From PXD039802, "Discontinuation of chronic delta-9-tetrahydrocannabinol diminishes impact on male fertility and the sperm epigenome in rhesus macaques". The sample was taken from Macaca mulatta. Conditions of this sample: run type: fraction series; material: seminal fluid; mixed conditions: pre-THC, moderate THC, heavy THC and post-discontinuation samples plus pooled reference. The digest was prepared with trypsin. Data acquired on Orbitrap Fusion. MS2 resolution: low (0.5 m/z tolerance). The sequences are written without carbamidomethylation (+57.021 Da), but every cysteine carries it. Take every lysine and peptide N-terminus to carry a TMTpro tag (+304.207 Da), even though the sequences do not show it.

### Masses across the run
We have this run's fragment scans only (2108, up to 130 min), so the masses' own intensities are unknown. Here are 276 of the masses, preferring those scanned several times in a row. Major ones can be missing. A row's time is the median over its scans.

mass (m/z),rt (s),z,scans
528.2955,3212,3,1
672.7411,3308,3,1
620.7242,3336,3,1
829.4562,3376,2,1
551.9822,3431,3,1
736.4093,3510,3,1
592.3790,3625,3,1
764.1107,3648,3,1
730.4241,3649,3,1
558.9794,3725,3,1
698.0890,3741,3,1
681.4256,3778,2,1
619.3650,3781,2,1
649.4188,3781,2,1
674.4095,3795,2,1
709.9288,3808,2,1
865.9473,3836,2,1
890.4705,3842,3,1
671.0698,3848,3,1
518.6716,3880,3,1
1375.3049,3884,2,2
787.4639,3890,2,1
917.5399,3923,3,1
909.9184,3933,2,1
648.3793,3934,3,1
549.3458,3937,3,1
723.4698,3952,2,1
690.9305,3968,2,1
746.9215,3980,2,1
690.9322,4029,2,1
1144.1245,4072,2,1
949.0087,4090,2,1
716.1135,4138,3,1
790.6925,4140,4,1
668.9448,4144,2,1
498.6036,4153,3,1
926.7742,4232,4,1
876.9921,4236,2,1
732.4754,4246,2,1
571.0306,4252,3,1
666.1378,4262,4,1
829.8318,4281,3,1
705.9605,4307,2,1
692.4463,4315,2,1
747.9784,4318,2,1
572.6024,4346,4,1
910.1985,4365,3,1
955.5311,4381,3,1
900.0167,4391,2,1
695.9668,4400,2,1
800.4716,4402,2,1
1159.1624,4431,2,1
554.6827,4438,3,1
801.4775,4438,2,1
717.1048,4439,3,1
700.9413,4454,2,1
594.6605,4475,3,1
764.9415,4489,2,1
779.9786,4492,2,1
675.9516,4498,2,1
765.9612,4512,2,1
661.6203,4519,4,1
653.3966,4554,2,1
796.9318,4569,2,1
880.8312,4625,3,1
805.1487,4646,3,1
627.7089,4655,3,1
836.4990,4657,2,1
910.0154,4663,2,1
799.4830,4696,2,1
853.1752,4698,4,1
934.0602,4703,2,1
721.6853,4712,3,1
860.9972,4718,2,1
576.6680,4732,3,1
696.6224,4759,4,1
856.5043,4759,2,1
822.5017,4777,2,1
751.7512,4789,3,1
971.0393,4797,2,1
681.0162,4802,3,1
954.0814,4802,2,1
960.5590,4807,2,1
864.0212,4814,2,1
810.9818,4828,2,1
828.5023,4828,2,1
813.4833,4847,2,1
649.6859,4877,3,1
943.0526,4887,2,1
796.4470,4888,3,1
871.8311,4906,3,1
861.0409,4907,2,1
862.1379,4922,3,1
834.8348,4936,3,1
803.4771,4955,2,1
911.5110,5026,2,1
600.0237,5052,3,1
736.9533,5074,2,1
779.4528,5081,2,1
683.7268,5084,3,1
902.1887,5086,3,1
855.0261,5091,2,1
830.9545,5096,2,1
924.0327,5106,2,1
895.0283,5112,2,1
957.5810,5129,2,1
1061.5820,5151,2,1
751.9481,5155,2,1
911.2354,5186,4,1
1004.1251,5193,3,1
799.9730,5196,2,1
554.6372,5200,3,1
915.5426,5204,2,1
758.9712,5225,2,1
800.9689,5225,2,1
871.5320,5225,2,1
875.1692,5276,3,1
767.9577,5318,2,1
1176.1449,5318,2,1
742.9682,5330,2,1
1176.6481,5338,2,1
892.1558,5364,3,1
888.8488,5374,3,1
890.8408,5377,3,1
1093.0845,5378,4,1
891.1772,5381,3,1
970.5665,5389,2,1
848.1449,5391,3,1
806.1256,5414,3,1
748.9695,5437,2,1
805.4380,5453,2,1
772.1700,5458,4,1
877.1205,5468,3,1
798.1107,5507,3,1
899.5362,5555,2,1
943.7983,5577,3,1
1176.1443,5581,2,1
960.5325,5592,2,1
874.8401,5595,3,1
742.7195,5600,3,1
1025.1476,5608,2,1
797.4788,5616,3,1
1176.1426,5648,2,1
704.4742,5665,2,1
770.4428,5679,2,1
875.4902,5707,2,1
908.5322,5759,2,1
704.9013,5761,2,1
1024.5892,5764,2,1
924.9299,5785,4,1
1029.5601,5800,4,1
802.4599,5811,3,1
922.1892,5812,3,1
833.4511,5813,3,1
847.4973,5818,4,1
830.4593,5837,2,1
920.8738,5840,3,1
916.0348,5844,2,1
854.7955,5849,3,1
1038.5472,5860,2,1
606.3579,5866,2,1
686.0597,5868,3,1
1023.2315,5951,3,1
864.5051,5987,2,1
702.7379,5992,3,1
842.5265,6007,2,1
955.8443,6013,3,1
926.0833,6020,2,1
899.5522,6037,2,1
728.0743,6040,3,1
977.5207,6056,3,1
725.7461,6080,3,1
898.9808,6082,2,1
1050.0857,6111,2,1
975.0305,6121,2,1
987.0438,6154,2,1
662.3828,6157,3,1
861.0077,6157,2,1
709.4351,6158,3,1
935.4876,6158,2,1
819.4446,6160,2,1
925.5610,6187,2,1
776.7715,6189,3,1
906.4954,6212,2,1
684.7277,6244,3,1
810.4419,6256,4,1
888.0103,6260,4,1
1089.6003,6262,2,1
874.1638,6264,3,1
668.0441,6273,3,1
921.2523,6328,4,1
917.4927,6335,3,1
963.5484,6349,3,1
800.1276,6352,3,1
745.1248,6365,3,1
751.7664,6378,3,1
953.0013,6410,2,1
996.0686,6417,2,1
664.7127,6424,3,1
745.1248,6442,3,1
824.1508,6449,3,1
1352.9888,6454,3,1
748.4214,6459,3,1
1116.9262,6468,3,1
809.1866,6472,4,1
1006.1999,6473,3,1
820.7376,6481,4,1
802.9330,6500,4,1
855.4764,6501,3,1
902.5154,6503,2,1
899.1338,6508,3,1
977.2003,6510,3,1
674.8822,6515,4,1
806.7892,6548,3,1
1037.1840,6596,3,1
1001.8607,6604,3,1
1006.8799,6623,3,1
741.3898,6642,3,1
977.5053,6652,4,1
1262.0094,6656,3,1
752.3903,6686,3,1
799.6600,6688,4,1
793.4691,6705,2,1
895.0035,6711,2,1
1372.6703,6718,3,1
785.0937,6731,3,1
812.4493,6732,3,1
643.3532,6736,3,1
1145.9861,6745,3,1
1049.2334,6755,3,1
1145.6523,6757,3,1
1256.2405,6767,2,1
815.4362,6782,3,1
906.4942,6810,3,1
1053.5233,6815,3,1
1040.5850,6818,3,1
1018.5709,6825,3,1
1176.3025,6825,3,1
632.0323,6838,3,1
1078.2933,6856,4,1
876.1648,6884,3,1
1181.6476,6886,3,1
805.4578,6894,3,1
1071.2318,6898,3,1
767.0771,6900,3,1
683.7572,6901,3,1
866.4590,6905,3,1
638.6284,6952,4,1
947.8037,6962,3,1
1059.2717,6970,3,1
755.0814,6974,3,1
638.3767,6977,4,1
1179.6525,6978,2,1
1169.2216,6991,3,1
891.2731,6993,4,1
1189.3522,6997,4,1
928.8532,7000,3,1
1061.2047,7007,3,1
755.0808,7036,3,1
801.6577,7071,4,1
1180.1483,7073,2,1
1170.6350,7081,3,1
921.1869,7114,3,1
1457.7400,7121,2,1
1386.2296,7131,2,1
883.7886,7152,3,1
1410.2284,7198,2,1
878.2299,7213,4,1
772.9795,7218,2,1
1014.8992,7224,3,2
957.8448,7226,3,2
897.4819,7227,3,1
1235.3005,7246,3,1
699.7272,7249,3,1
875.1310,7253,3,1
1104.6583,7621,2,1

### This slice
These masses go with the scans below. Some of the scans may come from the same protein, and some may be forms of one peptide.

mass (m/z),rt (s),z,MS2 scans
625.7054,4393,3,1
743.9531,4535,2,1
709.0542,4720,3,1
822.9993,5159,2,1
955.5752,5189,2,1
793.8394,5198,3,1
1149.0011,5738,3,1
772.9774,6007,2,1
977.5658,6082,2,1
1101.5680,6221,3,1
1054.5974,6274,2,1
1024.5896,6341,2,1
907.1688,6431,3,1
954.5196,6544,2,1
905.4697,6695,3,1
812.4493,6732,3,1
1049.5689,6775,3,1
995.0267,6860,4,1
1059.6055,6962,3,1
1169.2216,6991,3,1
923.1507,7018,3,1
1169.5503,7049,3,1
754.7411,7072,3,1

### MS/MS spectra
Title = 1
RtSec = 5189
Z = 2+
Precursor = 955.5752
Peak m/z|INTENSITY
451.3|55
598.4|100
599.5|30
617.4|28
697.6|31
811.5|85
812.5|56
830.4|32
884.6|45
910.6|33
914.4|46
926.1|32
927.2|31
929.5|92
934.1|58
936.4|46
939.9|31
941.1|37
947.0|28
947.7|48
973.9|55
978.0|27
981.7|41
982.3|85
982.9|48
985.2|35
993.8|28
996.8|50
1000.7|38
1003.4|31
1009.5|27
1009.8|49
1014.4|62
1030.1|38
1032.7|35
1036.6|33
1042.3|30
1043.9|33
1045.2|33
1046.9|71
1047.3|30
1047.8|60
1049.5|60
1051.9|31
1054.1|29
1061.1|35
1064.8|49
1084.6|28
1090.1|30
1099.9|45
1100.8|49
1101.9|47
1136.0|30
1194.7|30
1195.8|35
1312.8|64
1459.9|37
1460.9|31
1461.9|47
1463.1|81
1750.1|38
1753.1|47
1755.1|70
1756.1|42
Identified fragments:
y2: 598.4
b7: 929.5
y4: 811.5
b11: 1312.8
y4 M+1: 812.5
y1: 451.3
y11: 1461.9
y6: 981.7
b8: 1000.7
b12: 1459.9
y5: 910.6
b6: 830.4
y3: 697.6
b12 M+1: 1460.9
y2 M+1: 599.5
y8: 1194.7
b4: 617.4
Putative IDs:
1. GSPAVNVAVNVFK (confidence 99%)
Protein: Transthyretin (TTR, A0A5F8AU90)

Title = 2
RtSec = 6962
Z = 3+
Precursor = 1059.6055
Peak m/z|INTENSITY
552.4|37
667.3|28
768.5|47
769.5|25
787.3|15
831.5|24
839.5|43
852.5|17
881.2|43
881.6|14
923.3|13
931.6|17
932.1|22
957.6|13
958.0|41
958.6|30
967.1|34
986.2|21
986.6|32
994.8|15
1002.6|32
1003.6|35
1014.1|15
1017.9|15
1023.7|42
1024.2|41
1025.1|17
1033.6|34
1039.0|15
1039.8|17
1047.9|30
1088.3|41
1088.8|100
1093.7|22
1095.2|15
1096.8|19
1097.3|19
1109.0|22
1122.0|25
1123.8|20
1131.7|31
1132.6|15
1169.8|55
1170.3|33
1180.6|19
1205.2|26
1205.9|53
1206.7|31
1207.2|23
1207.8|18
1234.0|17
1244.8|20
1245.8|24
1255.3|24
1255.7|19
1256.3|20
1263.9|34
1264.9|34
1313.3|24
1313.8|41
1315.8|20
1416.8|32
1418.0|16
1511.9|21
Identified fragments:
b17++: 1169.8
y4: 768.5
y5: 839.5
b15++: 1023.7
b16++: 1088.3
y2: 552.4
b7 M+1: 1264.9
b7: 1263.9
b14++: 967.1
y6: 1002.6
y10: 1416.8
y7: 1131.7
y3: 667.3
b18++: 1205.2
y4 M+1: 769.5
b11++: 831.5
b7-H2O: 1245.8
b20++: 1313.3
b5: 1093.7
y16++: 986.2
y8: 1244.8
y9: 1315.8
b19++: 1255.7
b2: 852.5
b13++: 931.6
y7 M+1: 1132.6
a3: 881.6
y15++: 957.6
Putative IDs:
1. KDGLALGPGPFVTALEYATDTK (confidence 99%)
Protein: Haloacid dehalogenase-like hydrolase domain-containing protein 2 (HDHD2, H9EV26)

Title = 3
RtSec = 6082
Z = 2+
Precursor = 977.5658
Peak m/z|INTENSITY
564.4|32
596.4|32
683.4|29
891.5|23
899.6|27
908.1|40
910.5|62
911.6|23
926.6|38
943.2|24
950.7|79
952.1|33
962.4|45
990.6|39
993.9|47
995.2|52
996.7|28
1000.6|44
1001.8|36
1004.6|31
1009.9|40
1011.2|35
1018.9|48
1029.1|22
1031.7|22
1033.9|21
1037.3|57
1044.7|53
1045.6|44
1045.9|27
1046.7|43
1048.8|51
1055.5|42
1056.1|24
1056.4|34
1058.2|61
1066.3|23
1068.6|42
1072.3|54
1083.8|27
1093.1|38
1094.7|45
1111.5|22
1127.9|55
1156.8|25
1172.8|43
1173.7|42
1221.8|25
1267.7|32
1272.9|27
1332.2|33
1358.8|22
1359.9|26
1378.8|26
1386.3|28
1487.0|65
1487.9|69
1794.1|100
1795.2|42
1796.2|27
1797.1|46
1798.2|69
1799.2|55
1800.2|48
Identified fragments:
y15 M+1: 1487.9
y15: 1487.0
b6: 910.5
y10: 1044.7
y10 M+1: 1045.6
y11: 1172.8
b3: 596.4
b4: 683.4
b6 M+1: 911.6
y13: 1358.8
Putative IDs:
1. YGASVQGSVLSLSLLR (confidence 90%)
Protein: Alpha-mannosidase 2C1 (MAN2C1, I0FGW0)

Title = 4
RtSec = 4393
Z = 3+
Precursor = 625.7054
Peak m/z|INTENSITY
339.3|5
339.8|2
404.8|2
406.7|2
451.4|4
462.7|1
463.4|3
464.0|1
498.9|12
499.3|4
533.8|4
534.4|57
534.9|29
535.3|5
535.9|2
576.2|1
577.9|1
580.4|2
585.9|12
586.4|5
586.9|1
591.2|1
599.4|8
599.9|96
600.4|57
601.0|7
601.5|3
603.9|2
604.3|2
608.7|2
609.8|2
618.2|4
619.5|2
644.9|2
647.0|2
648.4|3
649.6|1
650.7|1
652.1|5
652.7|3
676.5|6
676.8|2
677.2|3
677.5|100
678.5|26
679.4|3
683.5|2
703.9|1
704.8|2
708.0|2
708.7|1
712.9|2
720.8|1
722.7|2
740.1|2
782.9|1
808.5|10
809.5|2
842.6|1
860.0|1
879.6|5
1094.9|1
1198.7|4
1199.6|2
Identified fragments:
y3: 677.5
b9++: 599.9
b8++: 534.4
y3 M+1: 678.5
b7++: 498.9
y4: 808.5
y10-H2O++: 652.1
y5: 879.6
y3++: 339.3
b9: 1198.7
y1: 451.4
b6++: 463.4
b10++: 648.4
y4 M+1: 809.5
y4++: 404.8
b9 M+1: 1199.6
Putative IDs:
1. LHSLGLAAMPEK (confidence 99%)
Protein: Aminopeptidase (NPEPPS, H9ZFL2)

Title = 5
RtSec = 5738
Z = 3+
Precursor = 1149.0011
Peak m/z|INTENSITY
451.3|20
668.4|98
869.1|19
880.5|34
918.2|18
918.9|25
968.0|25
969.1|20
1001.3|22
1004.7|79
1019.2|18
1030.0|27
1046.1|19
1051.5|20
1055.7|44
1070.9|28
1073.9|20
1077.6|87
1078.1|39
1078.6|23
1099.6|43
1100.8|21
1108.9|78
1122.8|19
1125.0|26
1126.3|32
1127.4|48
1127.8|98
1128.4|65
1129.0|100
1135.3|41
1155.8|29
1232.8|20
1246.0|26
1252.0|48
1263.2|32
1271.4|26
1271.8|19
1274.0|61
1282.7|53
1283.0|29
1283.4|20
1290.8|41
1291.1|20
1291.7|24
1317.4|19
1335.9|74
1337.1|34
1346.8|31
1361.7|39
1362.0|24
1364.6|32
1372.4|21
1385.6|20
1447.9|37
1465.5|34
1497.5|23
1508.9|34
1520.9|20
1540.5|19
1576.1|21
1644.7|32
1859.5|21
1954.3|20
Identified fragments:
b7++: 668.4
b15++: 1077.6
b7: 1335.9
b19++: 1282.7
y9: 1290.8
y10: 1361.7
b22++: 1447.9
y11: 1508.9
b16++: 1126.3
y18++: 1271.4
y20+++: 918.9
b23++: 1497.5
y1: 451.3
y23++: 1520.9
b18++: 1232.8
y17-H2O++: 1046.1
b12++: 918.2
Putative IDs:
1. VETGVLKPGM[+15.9949]VVTFAPVNVTTEVK isolated at M+1 (confidence 25%)
2. something unlisted (confidence 75%)
Protein: a variant or close relative of Eukaryotic translation elongation factor 1 alpha 2 (EEF1A2, A0A5F8AF76), if the peptide is right

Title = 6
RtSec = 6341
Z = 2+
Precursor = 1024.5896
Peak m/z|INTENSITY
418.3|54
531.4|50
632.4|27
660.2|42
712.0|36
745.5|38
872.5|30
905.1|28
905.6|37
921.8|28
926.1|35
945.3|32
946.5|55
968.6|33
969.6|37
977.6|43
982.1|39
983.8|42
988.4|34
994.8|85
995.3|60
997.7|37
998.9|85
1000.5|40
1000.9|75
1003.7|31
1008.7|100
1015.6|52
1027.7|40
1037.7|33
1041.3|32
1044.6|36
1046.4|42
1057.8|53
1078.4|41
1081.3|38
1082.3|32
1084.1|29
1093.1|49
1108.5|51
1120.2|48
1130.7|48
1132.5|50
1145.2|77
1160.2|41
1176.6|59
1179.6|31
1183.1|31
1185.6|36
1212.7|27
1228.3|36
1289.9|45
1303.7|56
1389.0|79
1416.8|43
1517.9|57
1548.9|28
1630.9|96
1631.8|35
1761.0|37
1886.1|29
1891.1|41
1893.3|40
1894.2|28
Identified fragments:
y15: 1630.9
b11: 1389.0
y14: 1517.9
y12: 1303.7
b1: 418.3
p-H2O++: 1015.6
b2: 531.4
b10: 1289.9
y13: 1416.8
y5: 660.2
b4: 745.5
a6: 905.6
b14: 1761.0
y15 M+1: 1631.8
y7: 872.5
b12: 1548.9
b3: 632.4
Putative IDs:
1. ILTLSTSGVLVCPDLR (confidence 99%)
Protein: Interleukin-1 receptor type 2 (EGK_05626, A0A8J8XTE9)

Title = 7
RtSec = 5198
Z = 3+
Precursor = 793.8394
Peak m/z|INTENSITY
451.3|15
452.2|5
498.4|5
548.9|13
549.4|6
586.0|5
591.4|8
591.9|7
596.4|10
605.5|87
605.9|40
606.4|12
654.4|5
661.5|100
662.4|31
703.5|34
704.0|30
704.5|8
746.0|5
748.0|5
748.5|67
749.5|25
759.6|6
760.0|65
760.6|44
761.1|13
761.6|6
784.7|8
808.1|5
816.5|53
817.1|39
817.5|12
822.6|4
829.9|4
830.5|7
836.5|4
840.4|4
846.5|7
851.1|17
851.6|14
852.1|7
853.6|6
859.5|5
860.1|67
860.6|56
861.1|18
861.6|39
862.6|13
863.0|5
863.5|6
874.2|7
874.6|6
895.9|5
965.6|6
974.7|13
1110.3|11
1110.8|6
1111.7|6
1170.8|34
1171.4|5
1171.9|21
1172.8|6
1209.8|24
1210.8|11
Identified fragments:
y3: 661.5
b5++: 605.5
b10++: 860.1
y4: 748.5
b8++: 760.0
b9++: 816.5
y5: 861.6
y8: 1170.8
b7++: 703.5
y3 M+1: 662.4
y4 M+1: 749.5
b5: 1209.8
b10-H2O++: 851.1
y1: 451.3
y6: 974.7
y5 M+1: 862.6
b4++: 548.9
b5 M+1: 1210.8
b3++: 498.4
y8++: 586.0
y1 M+1: 452.2
Putative IDs:
1. KEETIPVIISPLK (confidence 99%)
Protein: Interleukin-1 receptor type 2 (EGK_05626, A0A8J8XTE9)

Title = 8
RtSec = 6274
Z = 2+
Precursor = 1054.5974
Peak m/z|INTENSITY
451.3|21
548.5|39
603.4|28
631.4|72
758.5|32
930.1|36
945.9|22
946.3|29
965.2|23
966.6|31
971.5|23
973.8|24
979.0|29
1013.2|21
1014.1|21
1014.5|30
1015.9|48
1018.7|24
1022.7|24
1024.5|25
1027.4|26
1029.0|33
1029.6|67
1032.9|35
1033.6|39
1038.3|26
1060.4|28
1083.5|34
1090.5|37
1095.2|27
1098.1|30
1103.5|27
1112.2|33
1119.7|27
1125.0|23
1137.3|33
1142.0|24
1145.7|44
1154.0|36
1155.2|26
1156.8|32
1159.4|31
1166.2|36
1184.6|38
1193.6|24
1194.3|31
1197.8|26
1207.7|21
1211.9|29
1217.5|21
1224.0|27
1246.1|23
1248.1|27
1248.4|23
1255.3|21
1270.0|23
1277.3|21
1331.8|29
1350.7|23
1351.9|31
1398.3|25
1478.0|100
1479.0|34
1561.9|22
Identified fragments:
y9: 1478.0
b4: 631.4
y2: 548.5
y9 M+1: 1479.0
y4: 758.5
a4: 603.4
a8: 1193.6
b9: 1350.7
y1: 451.3
Putative IDs:
1. VAGVPWCFEPLPK (confidence 35%)
2. something unlisted (confidence 65%)
Protein: Trefoil factor 2 (TFF2, A0A5F7ZC53), if the peptide is right

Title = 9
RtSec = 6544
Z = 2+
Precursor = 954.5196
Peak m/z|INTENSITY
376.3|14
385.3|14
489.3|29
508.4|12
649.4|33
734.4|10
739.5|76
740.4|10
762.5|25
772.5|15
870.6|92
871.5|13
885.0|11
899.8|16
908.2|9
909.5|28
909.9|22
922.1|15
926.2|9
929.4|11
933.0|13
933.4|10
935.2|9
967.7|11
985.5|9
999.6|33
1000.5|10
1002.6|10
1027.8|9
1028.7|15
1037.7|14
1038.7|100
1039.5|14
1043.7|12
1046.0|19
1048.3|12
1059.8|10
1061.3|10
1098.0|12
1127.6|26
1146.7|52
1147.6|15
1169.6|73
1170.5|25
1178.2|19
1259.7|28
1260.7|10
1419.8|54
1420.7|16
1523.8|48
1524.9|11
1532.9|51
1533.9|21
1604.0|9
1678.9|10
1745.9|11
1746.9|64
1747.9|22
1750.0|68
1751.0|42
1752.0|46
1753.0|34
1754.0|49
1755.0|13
Identified fragments:
b6: 1038.7
y8: 870.6
y7: 739.5
b7: 1169.6
y12: 1419.8
y10: 1146.7
y13: 1532.9
b11: 1523.8
b3: 649.4
y9: 999.6
b2: 489.3
b5: 909.5
y11: 1259.7
b7 M+1: 1170.5
b4: 762.5
y13 M+1: 1533.9
y12 M+1: 1420.7
y10 M+1: 1147.6
b1: 376.3
b6 M+1: 1039.5
y3: 385.3
y8 M+1: 871.5
b11 M+1: 1524.9
y11 M+1: 1260.7
y9 M+1: 1000.5
a4: 734.4
y7 M+1: 740.4
Putative IDs:
1. ALCLFEMPTGVPLR (confidence 99%)
Protein: Amine oxidase (EGK_14339, G7MNG0)

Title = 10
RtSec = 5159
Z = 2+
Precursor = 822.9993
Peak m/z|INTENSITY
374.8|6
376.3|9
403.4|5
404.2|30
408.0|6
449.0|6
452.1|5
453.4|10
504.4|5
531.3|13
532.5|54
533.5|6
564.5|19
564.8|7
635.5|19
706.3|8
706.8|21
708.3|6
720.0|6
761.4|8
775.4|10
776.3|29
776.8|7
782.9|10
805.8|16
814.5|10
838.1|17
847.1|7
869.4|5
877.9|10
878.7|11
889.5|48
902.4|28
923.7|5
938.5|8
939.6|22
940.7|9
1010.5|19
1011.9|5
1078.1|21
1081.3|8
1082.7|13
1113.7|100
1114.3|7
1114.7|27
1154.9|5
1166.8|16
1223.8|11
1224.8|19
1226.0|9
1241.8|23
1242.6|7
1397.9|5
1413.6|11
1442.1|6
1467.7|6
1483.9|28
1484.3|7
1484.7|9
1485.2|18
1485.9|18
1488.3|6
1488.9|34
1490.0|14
Identified fragments:
y7: 1113.7
b2: 532.5
b1: 404.2
b4: 776.3
y8: 1241.8
b5: 939.6
y3: 635.5
y2: 564.5
b6: 1010.5
y8-NH3: 1224.8
a8: 1166.8
a1: 376.3
b5 M+1: 940.7
y4: 706.3
b2 M+1: 533.5
a2: 504.4
y5: 869.4
Putative IDs:
1. VQPFYAALK (confidence 99%)
Protein: Gamma-butyrobetaine dioxygenase (BBOX1, F6YUX3)

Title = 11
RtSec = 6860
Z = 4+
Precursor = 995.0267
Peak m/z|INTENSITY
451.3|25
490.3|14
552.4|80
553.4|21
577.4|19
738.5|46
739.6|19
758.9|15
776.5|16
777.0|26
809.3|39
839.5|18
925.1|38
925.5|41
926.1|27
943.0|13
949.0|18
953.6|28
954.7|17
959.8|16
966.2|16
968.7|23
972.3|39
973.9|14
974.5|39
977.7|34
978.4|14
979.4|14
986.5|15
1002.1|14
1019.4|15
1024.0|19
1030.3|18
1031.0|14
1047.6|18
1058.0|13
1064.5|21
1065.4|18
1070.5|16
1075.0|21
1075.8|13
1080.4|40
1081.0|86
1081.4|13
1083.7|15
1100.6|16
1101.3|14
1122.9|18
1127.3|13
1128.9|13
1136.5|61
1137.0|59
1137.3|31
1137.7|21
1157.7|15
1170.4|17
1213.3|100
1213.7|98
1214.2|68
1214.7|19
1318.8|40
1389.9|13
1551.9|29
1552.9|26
Identified fragments:
b17++: 1213.7
y2: 552.4
y3: 738.5
b14++: 925.5
b19++: 1318.8
y20+++: 925.1
y11: 1551.9
y5: 953.6
y11 M+1: 1552.9
y1: 451.3
y14++: 1064.5
y2 M+1: 553.4
y3 M+1: 739.6
y4: 839.5
y5 M+1: 954.7
y11++: 776.5
y6: 1100.6
y16++: 1157.7
b7: 1019.4
b2: 490.3
b21++: 1389.9
Putative IDs:
1. NAATEDLWESLEN[+0.9840]ASGKPIAAVM[+15.9949]NTWTK (confidence 80%)
2. something unlisted (confidence 20%)
Protein: Aminopeptidase (NPEPPS, H9ZFL2), if the peptide is right

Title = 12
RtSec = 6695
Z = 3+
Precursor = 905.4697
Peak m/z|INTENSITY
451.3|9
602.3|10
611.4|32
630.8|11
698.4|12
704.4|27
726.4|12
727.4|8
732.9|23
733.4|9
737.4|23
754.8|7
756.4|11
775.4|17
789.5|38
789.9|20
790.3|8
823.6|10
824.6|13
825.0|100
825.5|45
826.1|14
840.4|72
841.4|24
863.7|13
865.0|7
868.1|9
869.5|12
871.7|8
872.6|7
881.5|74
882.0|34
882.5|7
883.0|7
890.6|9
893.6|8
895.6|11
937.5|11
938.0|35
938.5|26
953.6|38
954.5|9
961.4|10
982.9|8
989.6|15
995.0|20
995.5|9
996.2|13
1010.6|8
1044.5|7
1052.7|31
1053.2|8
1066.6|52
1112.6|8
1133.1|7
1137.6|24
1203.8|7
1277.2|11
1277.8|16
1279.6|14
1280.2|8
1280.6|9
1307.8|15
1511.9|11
Identified fragments:
y12++ or b12++: 825.0
b13++: 881.5
y4: 840.4
y6: 1066.6
b11++: 789.5
y5: 953.6
b14++: 938.0
y2: 611.4
b16++: 1052.7
b9++: 704.4
y4 M+1: 841.4
y7: 1137.6
b10++: 732.9
b3: 737.4
b15++: 995.0
y15++: 989.6
y9: 1307.8
y16+++: 698.4
y3: 726.4
y11++: 756.4
b8++: 630.8
y11: 1511.9
b5: 937.5
b7++: 602.3
y5 M+1: 954.5
y1: 451.3
y17++: 1112.6
Putative IDs:
1. WMDLSEHGFGLALLNDCK (confidence 99%)
Protein: Alpha-mannosidase 2C1 (MAN2C1, I0FGW0)

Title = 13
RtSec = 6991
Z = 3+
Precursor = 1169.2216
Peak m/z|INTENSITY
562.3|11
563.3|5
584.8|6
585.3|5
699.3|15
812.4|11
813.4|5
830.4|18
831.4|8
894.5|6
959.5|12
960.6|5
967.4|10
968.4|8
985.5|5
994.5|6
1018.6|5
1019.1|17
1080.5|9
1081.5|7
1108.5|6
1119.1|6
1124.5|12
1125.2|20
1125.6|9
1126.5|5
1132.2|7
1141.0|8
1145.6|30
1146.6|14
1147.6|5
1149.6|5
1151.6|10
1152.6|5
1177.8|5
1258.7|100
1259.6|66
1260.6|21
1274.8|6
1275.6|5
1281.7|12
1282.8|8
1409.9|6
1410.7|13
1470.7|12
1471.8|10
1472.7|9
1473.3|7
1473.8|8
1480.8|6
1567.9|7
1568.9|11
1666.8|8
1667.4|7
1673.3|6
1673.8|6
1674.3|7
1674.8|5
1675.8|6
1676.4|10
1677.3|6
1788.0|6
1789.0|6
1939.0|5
Identified fragments:
b7: 1258.7
b7 M+1: 1259.6
b6: 1145.6
y7: 830.4
y6: 699.3
b6 M+1: 1146.6
y11: 1281.7
y20++: 1124.5
b9: 1470.7
b5: 959.5
y5: 562.3
b4: 812.4
b9 M+1: 1471.8
y10-NH3: 1151.6
y11 M+1: 1282.8
y7 M+1: 831.4
y14: 1567.9
y12: 1409.9
y16++: 894.5
y16 M+1: 1789.0
y10++: 584.8
y13: 1480.8
y16: 1788.0
y18++: 1018.6
y5 M+1: 563.3
b13: 1939.0
b5 M+1: 960.6
y10-NH3 M+1: 1152.6
Putative IDs:
1. MCSEFWLPDTFGYSAQLPQIMHGCGIR (confidence 99%)
Protein: Alpha-mannosidase 2C1 (MAN2C1, I0FGW0)

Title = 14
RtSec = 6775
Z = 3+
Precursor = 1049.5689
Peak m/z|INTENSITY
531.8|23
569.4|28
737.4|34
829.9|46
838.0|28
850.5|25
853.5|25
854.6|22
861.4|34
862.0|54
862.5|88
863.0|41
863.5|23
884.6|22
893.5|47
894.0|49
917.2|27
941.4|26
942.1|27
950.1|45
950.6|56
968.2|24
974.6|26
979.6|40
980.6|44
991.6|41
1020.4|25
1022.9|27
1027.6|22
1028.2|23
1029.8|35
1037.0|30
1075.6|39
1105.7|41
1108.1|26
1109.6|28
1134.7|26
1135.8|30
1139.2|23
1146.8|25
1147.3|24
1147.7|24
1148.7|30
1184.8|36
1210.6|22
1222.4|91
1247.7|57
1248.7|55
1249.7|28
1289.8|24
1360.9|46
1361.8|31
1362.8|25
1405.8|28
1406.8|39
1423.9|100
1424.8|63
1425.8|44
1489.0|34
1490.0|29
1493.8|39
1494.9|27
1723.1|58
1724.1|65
Identified fragments:
b10: 1423.9
y16 M+1: 1724.1
b10 M+1: 1424.8
y16: 1723.1
y12: 1247.7
y12 M+1: 1248.7
y16++: 862.0
b13++: 893.5
y13: 1360.9
b14++: 950.1
b6: 979.6
y10: 1075.6
b4: 737.4
y8: 861.4
y14: 1489.0
y13 M+1: 1361.8
y21++: 1148.7
y14 M+1: 1490.0
b10-H2O: 1405.8
b2: 569.4
y9: 974.6
y11: 1146.8
b5: 850.5
y18-H2O++: 968.2
b13-H2O++: 884.6
Putative IDs:
1. TYPALETLTEPHQLTATLSCVIGVAR isolated at M+1 (confidence 90%)
Protein: Proteasome activator complex subunit 4 (PSME4, H9ET09)

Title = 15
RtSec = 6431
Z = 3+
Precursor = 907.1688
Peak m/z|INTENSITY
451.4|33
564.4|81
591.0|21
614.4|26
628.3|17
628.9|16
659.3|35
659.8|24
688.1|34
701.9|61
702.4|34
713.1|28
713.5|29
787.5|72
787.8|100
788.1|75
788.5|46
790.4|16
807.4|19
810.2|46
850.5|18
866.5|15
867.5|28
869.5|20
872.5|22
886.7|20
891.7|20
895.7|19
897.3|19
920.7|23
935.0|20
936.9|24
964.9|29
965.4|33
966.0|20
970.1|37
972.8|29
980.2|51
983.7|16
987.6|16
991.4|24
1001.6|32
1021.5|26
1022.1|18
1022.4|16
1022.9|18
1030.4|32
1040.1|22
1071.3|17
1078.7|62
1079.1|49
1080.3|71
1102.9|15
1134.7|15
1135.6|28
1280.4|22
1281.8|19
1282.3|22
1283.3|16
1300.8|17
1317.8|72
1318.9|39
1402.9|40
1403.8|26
Identified fragments:
y2: 564.4
y9: 1317.8
b16++: 1078.7
b9++: 701.9
b9: 1402.9
y9 M+1: 1318.9
y9++: 659.3
y1: 451.4
b14++: 965.4
b9 M+1: 1403.8
y5: 920.7
b13-H2O++: 891.7
b11++: 807.4
b15++: 1022.1
b8++: 628.3
Putative IDs:
1. TEHLGLNWFPNSVENILK (confidence 99%)
Protein: Proteasome activator complex subunit 4 (PSME4, H9ET09)

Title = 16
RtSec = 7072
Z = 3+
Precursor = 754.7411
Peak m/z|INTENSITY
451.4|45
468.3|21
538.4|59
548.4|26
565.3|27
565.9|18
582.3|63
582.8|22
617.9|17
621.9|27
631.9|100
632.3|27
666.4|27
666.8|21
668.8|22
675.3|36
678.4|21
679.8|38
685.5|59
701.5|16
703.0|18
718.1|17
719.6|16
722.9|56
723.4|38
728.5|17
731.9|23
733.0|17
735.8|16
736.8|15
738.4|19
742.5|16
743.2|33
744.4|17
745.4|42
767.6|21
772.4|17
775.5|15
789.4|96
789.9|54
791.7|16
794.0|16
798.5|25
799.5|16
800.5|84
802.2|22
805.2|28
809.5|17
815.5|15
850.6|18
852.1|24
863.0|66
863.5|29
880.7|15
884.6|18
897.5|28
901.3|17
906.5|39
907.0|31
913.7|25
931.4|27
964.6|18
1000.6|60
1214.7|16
Identified fragments:
b8++: 631.9
b11++: 789.4
y4: 800.5
b12++: 863.0
b7++: 582.3
y6: 1000.6
y2: 538.4
y3: 685.5
b10-H2O++: 722.9
y1: 451.4
b13++: 906.5
b9++: 675.3
b13-H2O++: 897.5
b9-H2O++: 666.4
y5: 913.7
b4: 798.5
b10++: 731.9
b5++: 468.3
b4 M+1: 799.5
y8: 1214.7
Putative IDs:
1. CLGYHLDVSLDFSK (confidence 99%)
Protein: Complement component C9 (C9, F7GRY2)

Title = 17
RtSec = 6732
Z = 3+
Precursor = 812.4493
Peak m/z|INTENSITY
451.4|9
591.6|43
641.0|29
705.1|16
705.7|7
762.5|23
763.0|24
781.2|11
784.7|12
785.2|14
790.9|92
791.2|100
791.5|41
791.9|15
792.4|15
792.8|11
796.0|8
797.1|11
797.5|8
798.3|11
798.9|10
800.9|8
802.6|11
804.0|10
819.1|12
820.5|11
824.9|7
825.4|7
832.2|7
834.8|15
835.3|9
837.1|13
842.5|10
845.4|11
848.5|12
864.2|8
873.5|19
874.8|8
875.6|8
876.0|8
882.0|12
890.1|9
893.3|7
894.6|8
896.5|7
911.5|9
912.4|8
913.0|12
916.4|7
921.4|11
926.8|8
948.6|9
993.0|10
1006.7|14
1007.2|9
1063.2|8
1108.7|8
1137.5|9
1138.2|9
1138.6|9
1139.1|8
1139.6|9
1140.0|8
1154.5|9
Identified fragments:
b5++: 591.6
b2-NH3: 791.5
b6++: 641.0
b8++: 762.5
b7++: 705.1
b12++: 1006.7
b9++: 819.1
y9: 1154.5
y7: 911.5
y7-H2O: 893.3
Putative IDs:
1. KAFLLVQDIMEDTM[+15.9949]R isolated at M+1 (confidence 90%)
2. KAFLLVQDIM[+15.9949]EDTMR isolated at M+1 (confidence 10%)
Protein: Macrophage colony-stimulating factor 1 (CSF1, F7HQ06)

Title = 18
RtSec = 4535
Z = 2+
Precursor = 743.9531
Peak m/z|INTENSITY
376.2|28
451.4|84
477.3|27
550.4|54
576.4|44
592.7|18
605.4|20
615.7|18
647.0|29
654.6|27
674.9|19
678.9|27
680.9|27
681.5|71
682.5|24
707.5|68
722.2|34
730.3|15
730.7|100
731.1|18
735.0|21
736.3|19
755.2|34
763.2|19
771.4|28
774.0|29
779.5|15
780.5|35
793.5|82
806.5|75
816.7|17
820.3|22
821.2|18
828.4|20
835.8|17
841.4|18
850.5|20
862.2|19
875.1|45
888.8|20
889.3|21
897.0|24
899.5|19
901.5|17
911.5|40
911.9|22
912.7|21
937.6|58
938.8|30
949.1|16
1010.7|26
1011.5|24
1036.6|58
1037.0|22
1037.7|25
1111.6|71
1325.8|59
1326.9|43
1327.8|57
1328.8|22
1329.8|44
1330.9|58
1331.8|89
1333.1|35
Identified fragments:
y1: 451.4
b5: 806.5
y7: 1111.6
y3: 681.5
b4: 707.5
b7: 1036.6
b6: 937.6
y2: 550.4
b3: 576.4
y5: 911.5
y4: 780.5
b6 M+1: 938.8
b1: 376.2
b2: 477.3
y6: 1010.7
y3 M+1: 682.5
p-H2O++: 735.0
Putative IDs:
1. ATVMVMVK (confidence 99%)
Protein: Renin receptor (ATP6AP2, F7BK83)

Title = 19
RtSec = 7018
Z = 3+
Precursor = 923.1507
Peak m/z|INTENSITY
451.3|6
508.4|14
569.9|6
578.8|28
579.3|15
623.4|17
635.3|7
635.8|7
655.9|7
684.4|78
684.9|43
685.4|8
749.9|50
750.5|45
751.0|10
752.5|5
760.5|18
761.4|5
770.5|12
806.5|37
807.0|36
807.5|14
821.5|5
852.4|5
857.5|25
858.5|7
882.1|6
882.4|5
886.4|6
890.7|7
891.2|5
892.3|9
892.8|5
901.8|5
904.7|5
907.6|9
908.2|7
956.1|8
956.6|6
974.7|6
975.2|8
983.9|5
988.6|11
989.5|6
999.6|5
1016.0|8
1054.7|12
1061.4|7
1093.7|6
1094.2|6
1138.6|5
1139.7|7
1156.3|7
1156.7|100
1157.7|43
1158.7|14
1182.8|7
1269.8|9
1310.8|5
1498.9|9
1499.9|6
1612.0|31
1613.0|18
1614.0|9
Identified fragments:
y8: 1156.7
b9++: 684.4
b10++: 749.9
y8 M+1: 1157.7
b11++: 806.5
b11: 1612.0
y8++: 578.8
y5: 857.5
b11 M+1: 1613.0
b4: 760.5
y3: 623.4
y2: 508.4
y4: 770.5
b6: 1054.7
y6: 988.6
b5: 907.6
y9: 1269.8
b10: 1498.9
b14++: 956.1
y5 M+1: 858.5
b7: 1182.8
y9++: 635.3
y8-NH3: 1139.7
y16++: 1061.4
y6 M+1: 989.5
b10 M+1: 1499.9
y1: 451.3
b4 M+1: 761.4
b8: 1310.8
y4-H2O: 752.5
y8-H2O: 1138.6
b15++: 999.6
Putative IDs:
1. ENVIFFQQGMLPAMSFDGK (confidence 99%)
Protein: UDP-N-acetylhexosamine pyrophosphorylase (UAP1, A0A5F8A631)

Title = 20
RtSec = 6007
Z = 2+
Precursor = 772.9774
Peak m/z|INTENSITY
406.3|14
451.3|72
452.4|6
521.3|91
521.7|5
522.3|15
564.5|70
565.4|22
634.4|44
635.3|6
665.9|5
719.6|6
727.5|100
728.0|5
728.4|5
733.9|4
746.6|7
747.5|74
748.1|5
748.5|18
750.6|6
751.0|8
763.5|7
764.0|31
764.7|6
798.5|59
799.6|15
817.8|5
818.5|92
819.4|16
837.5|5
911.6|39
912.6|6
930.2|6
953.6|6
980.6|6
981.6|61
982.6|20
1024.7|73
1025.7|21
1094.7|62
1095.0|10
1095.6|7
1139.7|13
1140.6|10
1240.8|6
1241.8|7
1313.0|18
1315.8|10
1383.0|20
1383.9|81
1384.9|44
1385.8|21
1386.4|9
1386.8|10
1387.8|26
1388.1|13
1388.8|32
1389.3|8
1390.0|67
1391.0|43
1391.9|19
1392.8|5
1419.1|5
Identified fragments:
y3: 727.5
b5: 818.5
b2: 521.3
b4: 747.5
y6: 1024.7
y1: 451.3
y2: 564.5
b7: 1094.7
b6: 981.6
y4: 798.5
b3: 634.4
y5: 911.6
p-H2O++: 764.0
y2 M+1: 565.4
y6 M+1: 1025.7
b6 M+1: 982.6
b5 M+1: 819.4
y4 M+1: 799.6
b1: 406.3
y7: 1139.7
y7 M+1: 1140.6
a4: 719.6
y5 M+1: 912.6
a6: 953.6
b3 M+1: 635.3
y1 M+1: 452.4
Putative IDs:
1. TDILAYLK (confidence 99%)
Protein: Glutathione peroxidase (GPX5, F6Q074)

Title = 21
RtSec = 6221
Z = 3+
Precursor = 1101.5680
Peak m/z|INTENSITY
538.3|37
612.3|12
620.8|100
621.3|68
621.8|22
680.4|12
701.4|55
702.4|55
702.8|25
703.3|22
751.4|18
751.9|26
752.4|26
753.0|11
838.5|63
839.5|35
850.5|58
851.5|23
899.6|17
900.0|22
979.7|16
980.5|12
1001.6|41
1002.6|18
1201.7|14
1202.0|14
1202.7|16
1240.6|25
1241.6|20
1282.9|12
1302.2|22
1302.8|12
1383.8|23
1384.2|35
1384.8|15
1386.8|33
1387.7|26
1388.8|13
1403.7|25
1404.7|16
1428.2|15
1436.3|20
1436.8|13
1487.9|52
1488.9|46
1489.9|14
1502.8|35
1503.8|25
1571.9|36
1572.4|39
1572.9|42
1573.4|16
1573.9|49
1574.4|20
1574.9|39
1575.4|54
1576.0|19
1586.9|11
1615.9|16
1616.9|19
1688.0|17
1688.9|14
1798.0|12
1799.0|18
Identified fragments:
b8++: 620.8
y4: 838.5
b5: 850.5
b9++: 702.4
y3: 701.4
y10: 1487.9
y10 M+1: 1488.9
y5: 1001.6
y2: 538.3
b10: 1502.8
y4 M+1: 839.5
y9: 1386.8
y9 M+1: 1387.7
b10++: 751.9
b10 M+1: 1503.8
b8: 1240.6
b9: 1403.7
b5 M+1: 851.5
b8 M+1: 1241.6
b11 M+1: 1616.9
b13-NH3: 1799.0
y5 M+1: 1002.6
b4: 751.4
y12: 1688.0
b13-H2O++: 899.6
b11: 1615.9
b9 M+1: 1404.7
b6: 979.7
y12 M+1: 1688.9
y7: 1201.7
b6 M+1: 980.5
b3: 680.4
b13-H2O: 1798.0
y11: 1586.9
Putative IDs:
1. QSCAVENFYVLTVTGQSLYHYSK (confidence 99%)
Protein: Prostate and testis expressed 2 (PATE2, A0A1D5QFY0)

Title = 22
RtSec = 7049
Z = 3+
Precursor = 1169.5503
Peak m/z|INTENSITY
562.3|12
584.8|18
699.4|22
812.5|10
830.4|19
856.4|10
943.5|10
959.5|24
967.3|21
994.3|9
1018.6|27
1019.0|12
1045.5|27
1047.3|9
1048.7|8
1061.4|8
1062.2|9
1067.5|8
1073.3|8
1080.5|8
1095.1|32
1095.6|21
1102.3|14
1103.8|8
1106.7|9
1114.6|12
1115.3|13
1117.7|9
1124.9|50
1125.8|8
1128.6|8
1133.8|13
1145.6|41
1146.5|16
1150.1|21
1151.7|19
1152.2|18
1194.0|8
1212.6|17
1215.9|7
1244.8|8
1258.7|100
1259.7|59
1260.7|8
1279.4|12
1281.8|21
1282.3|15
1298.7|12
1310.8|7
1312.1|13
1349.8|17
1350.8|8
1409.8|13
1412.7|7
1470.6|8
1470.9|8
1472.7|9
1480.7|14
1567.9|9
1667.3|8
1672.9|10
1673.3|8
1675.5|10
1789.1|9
Identified fragments:
b7: 1258.7
b7 M+1: 1259.7
y20++: 1124.9
b6: 1145.6
y18++: 1018.6
b5: 959.5
y6: 699.4
y11: 1281.8
y7: 830.4
y10-NH3: 1151.7
b6 M+1: 1146.5
b19++: 1282.3
y13: 1480.7
y12: 1409.8
y5: 562.3
b4 or y7-H2O: 812.5
y8: 943.5
y14: 1567.9
b22++: 1472.7
b6-NH3: 1128.6
Putative IDs:
1. MCSEFWLPDTFGYSAQLPQIMHGCGIR isolated at M+1 (confidence 90%)
Protein: Alpha-mannosidase 2C1 (MAN2C1, I0FGW0)

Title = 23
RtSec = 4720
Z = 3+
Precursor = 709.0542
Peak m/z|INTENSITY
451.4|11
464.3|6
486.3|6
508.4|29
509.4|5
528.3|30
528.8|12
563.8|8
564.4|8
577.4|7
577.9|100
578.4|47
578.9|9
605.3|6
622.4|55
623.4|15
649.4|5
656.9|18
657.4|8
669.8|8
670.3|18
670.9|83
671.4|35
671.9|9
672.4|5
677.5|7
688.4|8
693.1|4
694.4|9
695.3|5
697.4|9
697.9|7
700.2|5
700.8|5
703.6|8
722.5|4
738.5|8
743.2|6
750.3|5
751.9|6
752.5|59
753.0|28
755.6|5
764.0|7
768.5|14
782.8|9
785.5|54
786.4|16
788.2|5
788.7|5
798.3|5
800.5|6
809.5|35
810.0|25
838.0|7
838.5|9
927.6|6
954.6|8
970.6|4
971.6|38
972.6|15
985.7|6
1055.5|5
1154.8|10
Identified fragments:
b7++: 577.9
b8++: 670.9
b9++: 752.5
y3: 622.4
y4: 785.5
y5: 971.6
b10++: 809.5
b6++: 528.3
y2: 508.4
y4 M+1: 786.4
y3 M+1: 623.4
y5 M+1: 972.6
y4-NH3: 768.5
y1: 451.4
b7: 1154.8
y5-NH3: 954.6
b11++: 838.0
b5++: 464.3
b10-H2O++: 800.5
y5++: 486.3
b5: 927.6
y2 M+1: 509.4
b6: 1055.5
Putative IDs:
1. HWAVEQVWYNGK (confidence 99%)
Protein: Amine oxidase (EGK_14339, G7MNG0)

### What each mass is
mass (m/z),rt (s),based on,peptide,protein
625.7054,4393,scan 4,LHSLGLAAMPEK,NPEPPS
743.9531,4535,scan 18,ATVMVMVK,ATP6AP2
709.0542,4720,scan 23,HWAVEQVWYNGK,Amine oxidase (G7MNG0)
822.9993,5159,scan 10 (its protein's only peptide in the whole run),VQPFYAALK,BBOX1 (rests on one peptide)
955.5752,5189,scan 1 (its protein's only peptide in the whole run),GSPAVNVAVNVFK,TTR (rests on one peptide)
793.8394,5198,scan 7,KEETIPVIISPLK,Interleukin-1 receptor type 2 (A0A8J8XTE9)
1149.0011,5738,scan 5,VETGVLKPGM[+15.9949]VVTFAPVNVTTEVK isolated at M+1 (only a guess),"a variant or close relative of EEF1A2, if the peptide is right"
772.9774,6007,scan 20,TDILAYLK,GPX5
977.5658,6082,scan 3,YGASVQGSVLSLSLLR,MAN2C1
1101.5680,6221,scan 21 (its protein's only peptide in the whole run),QSCAVENFYVLTVTGQSLYHYSK,PATE2 (rests on one peptide)
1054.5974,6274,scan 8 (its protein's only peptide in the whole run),VAGVPWCFEPLPK (only a guess),"TFF2, if the peptide is right (rests on one peptide)"
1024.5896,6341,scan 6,ILTLSTSGVLVCPDLR,Interleukin-1 receptor type 2 (A0A8J8XTE9)
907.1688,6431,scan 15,TEHLGLNWFPNSVENILK,PSME4
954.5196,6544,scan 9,ALCLFEMPTGVPLR,Amine oxidase (G7MNG0)
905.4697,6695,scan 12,WMDLSEHGFGLALLNDCK,MAN2C1
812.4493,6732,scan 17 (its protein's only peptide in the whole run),KAFLLVQDIMEDTM[+15.9949]R isolated at M+1 (site uncertain),CSF1 (rests on one peptide)
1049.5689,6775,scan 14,TYPALETLTEPHQLTATLSCVIGVAR isolated at M+1,PSME4
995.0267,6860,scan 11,NAATEDLWESLEN[+0.9840]ASGKPIAAVM[+15.9949]NTWTK (uncertain),"NPEPPS, if the peptide is right"
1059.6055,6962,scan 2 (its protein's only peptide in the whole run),KDGLALGPGPFVTALEYATDTK,HDHD2 (rests on one peptide)
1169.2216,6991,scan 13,MCSEFWLPDTFGYSAQLPQIMHGCGIR,MAN2C1
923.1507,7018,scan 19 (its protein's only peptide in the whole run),ENVIFFQQGMLPAMSFDGK,UAP1 (rests on one peptide)
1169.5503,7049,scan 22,MCSEFWLPDTFGYSAQLPQIMHGCGIR isolated at M+1,MAN2C1
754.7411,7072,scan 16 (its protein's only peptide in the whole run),CLGYHLDVSLDFSK,Complement component C9 (F7GRY2) (rests on one peptide)

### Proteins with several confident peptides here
- Scans 3, 12, 13 and 22: 3 peptides of Alpha-mannosidase 2C1 (MAN2C1, I0FGW0). These scans cover residues 364-390 and 855-888 of its 1040 residues.
- Scans 6 and 7: 2 peptides of Interleukin-1 receptor type 2 (EGK_05626, A0A8J8XTE9). These scans cover residues 141-156 and 232-244 of its 398 residues.
- Scans 9 and 23: 2 peptides of Amine oxidase (EGK_14339, G7MNG0). These scans cover residues 234-245 and 419-432 of its 755 residues.
- Scans 14 and 15: 2 peptides of Proteasome activator complex subunit 4 (PSME4, H9ET09). These scans cover residues 157-174 and 440-465 of its 1843 residues.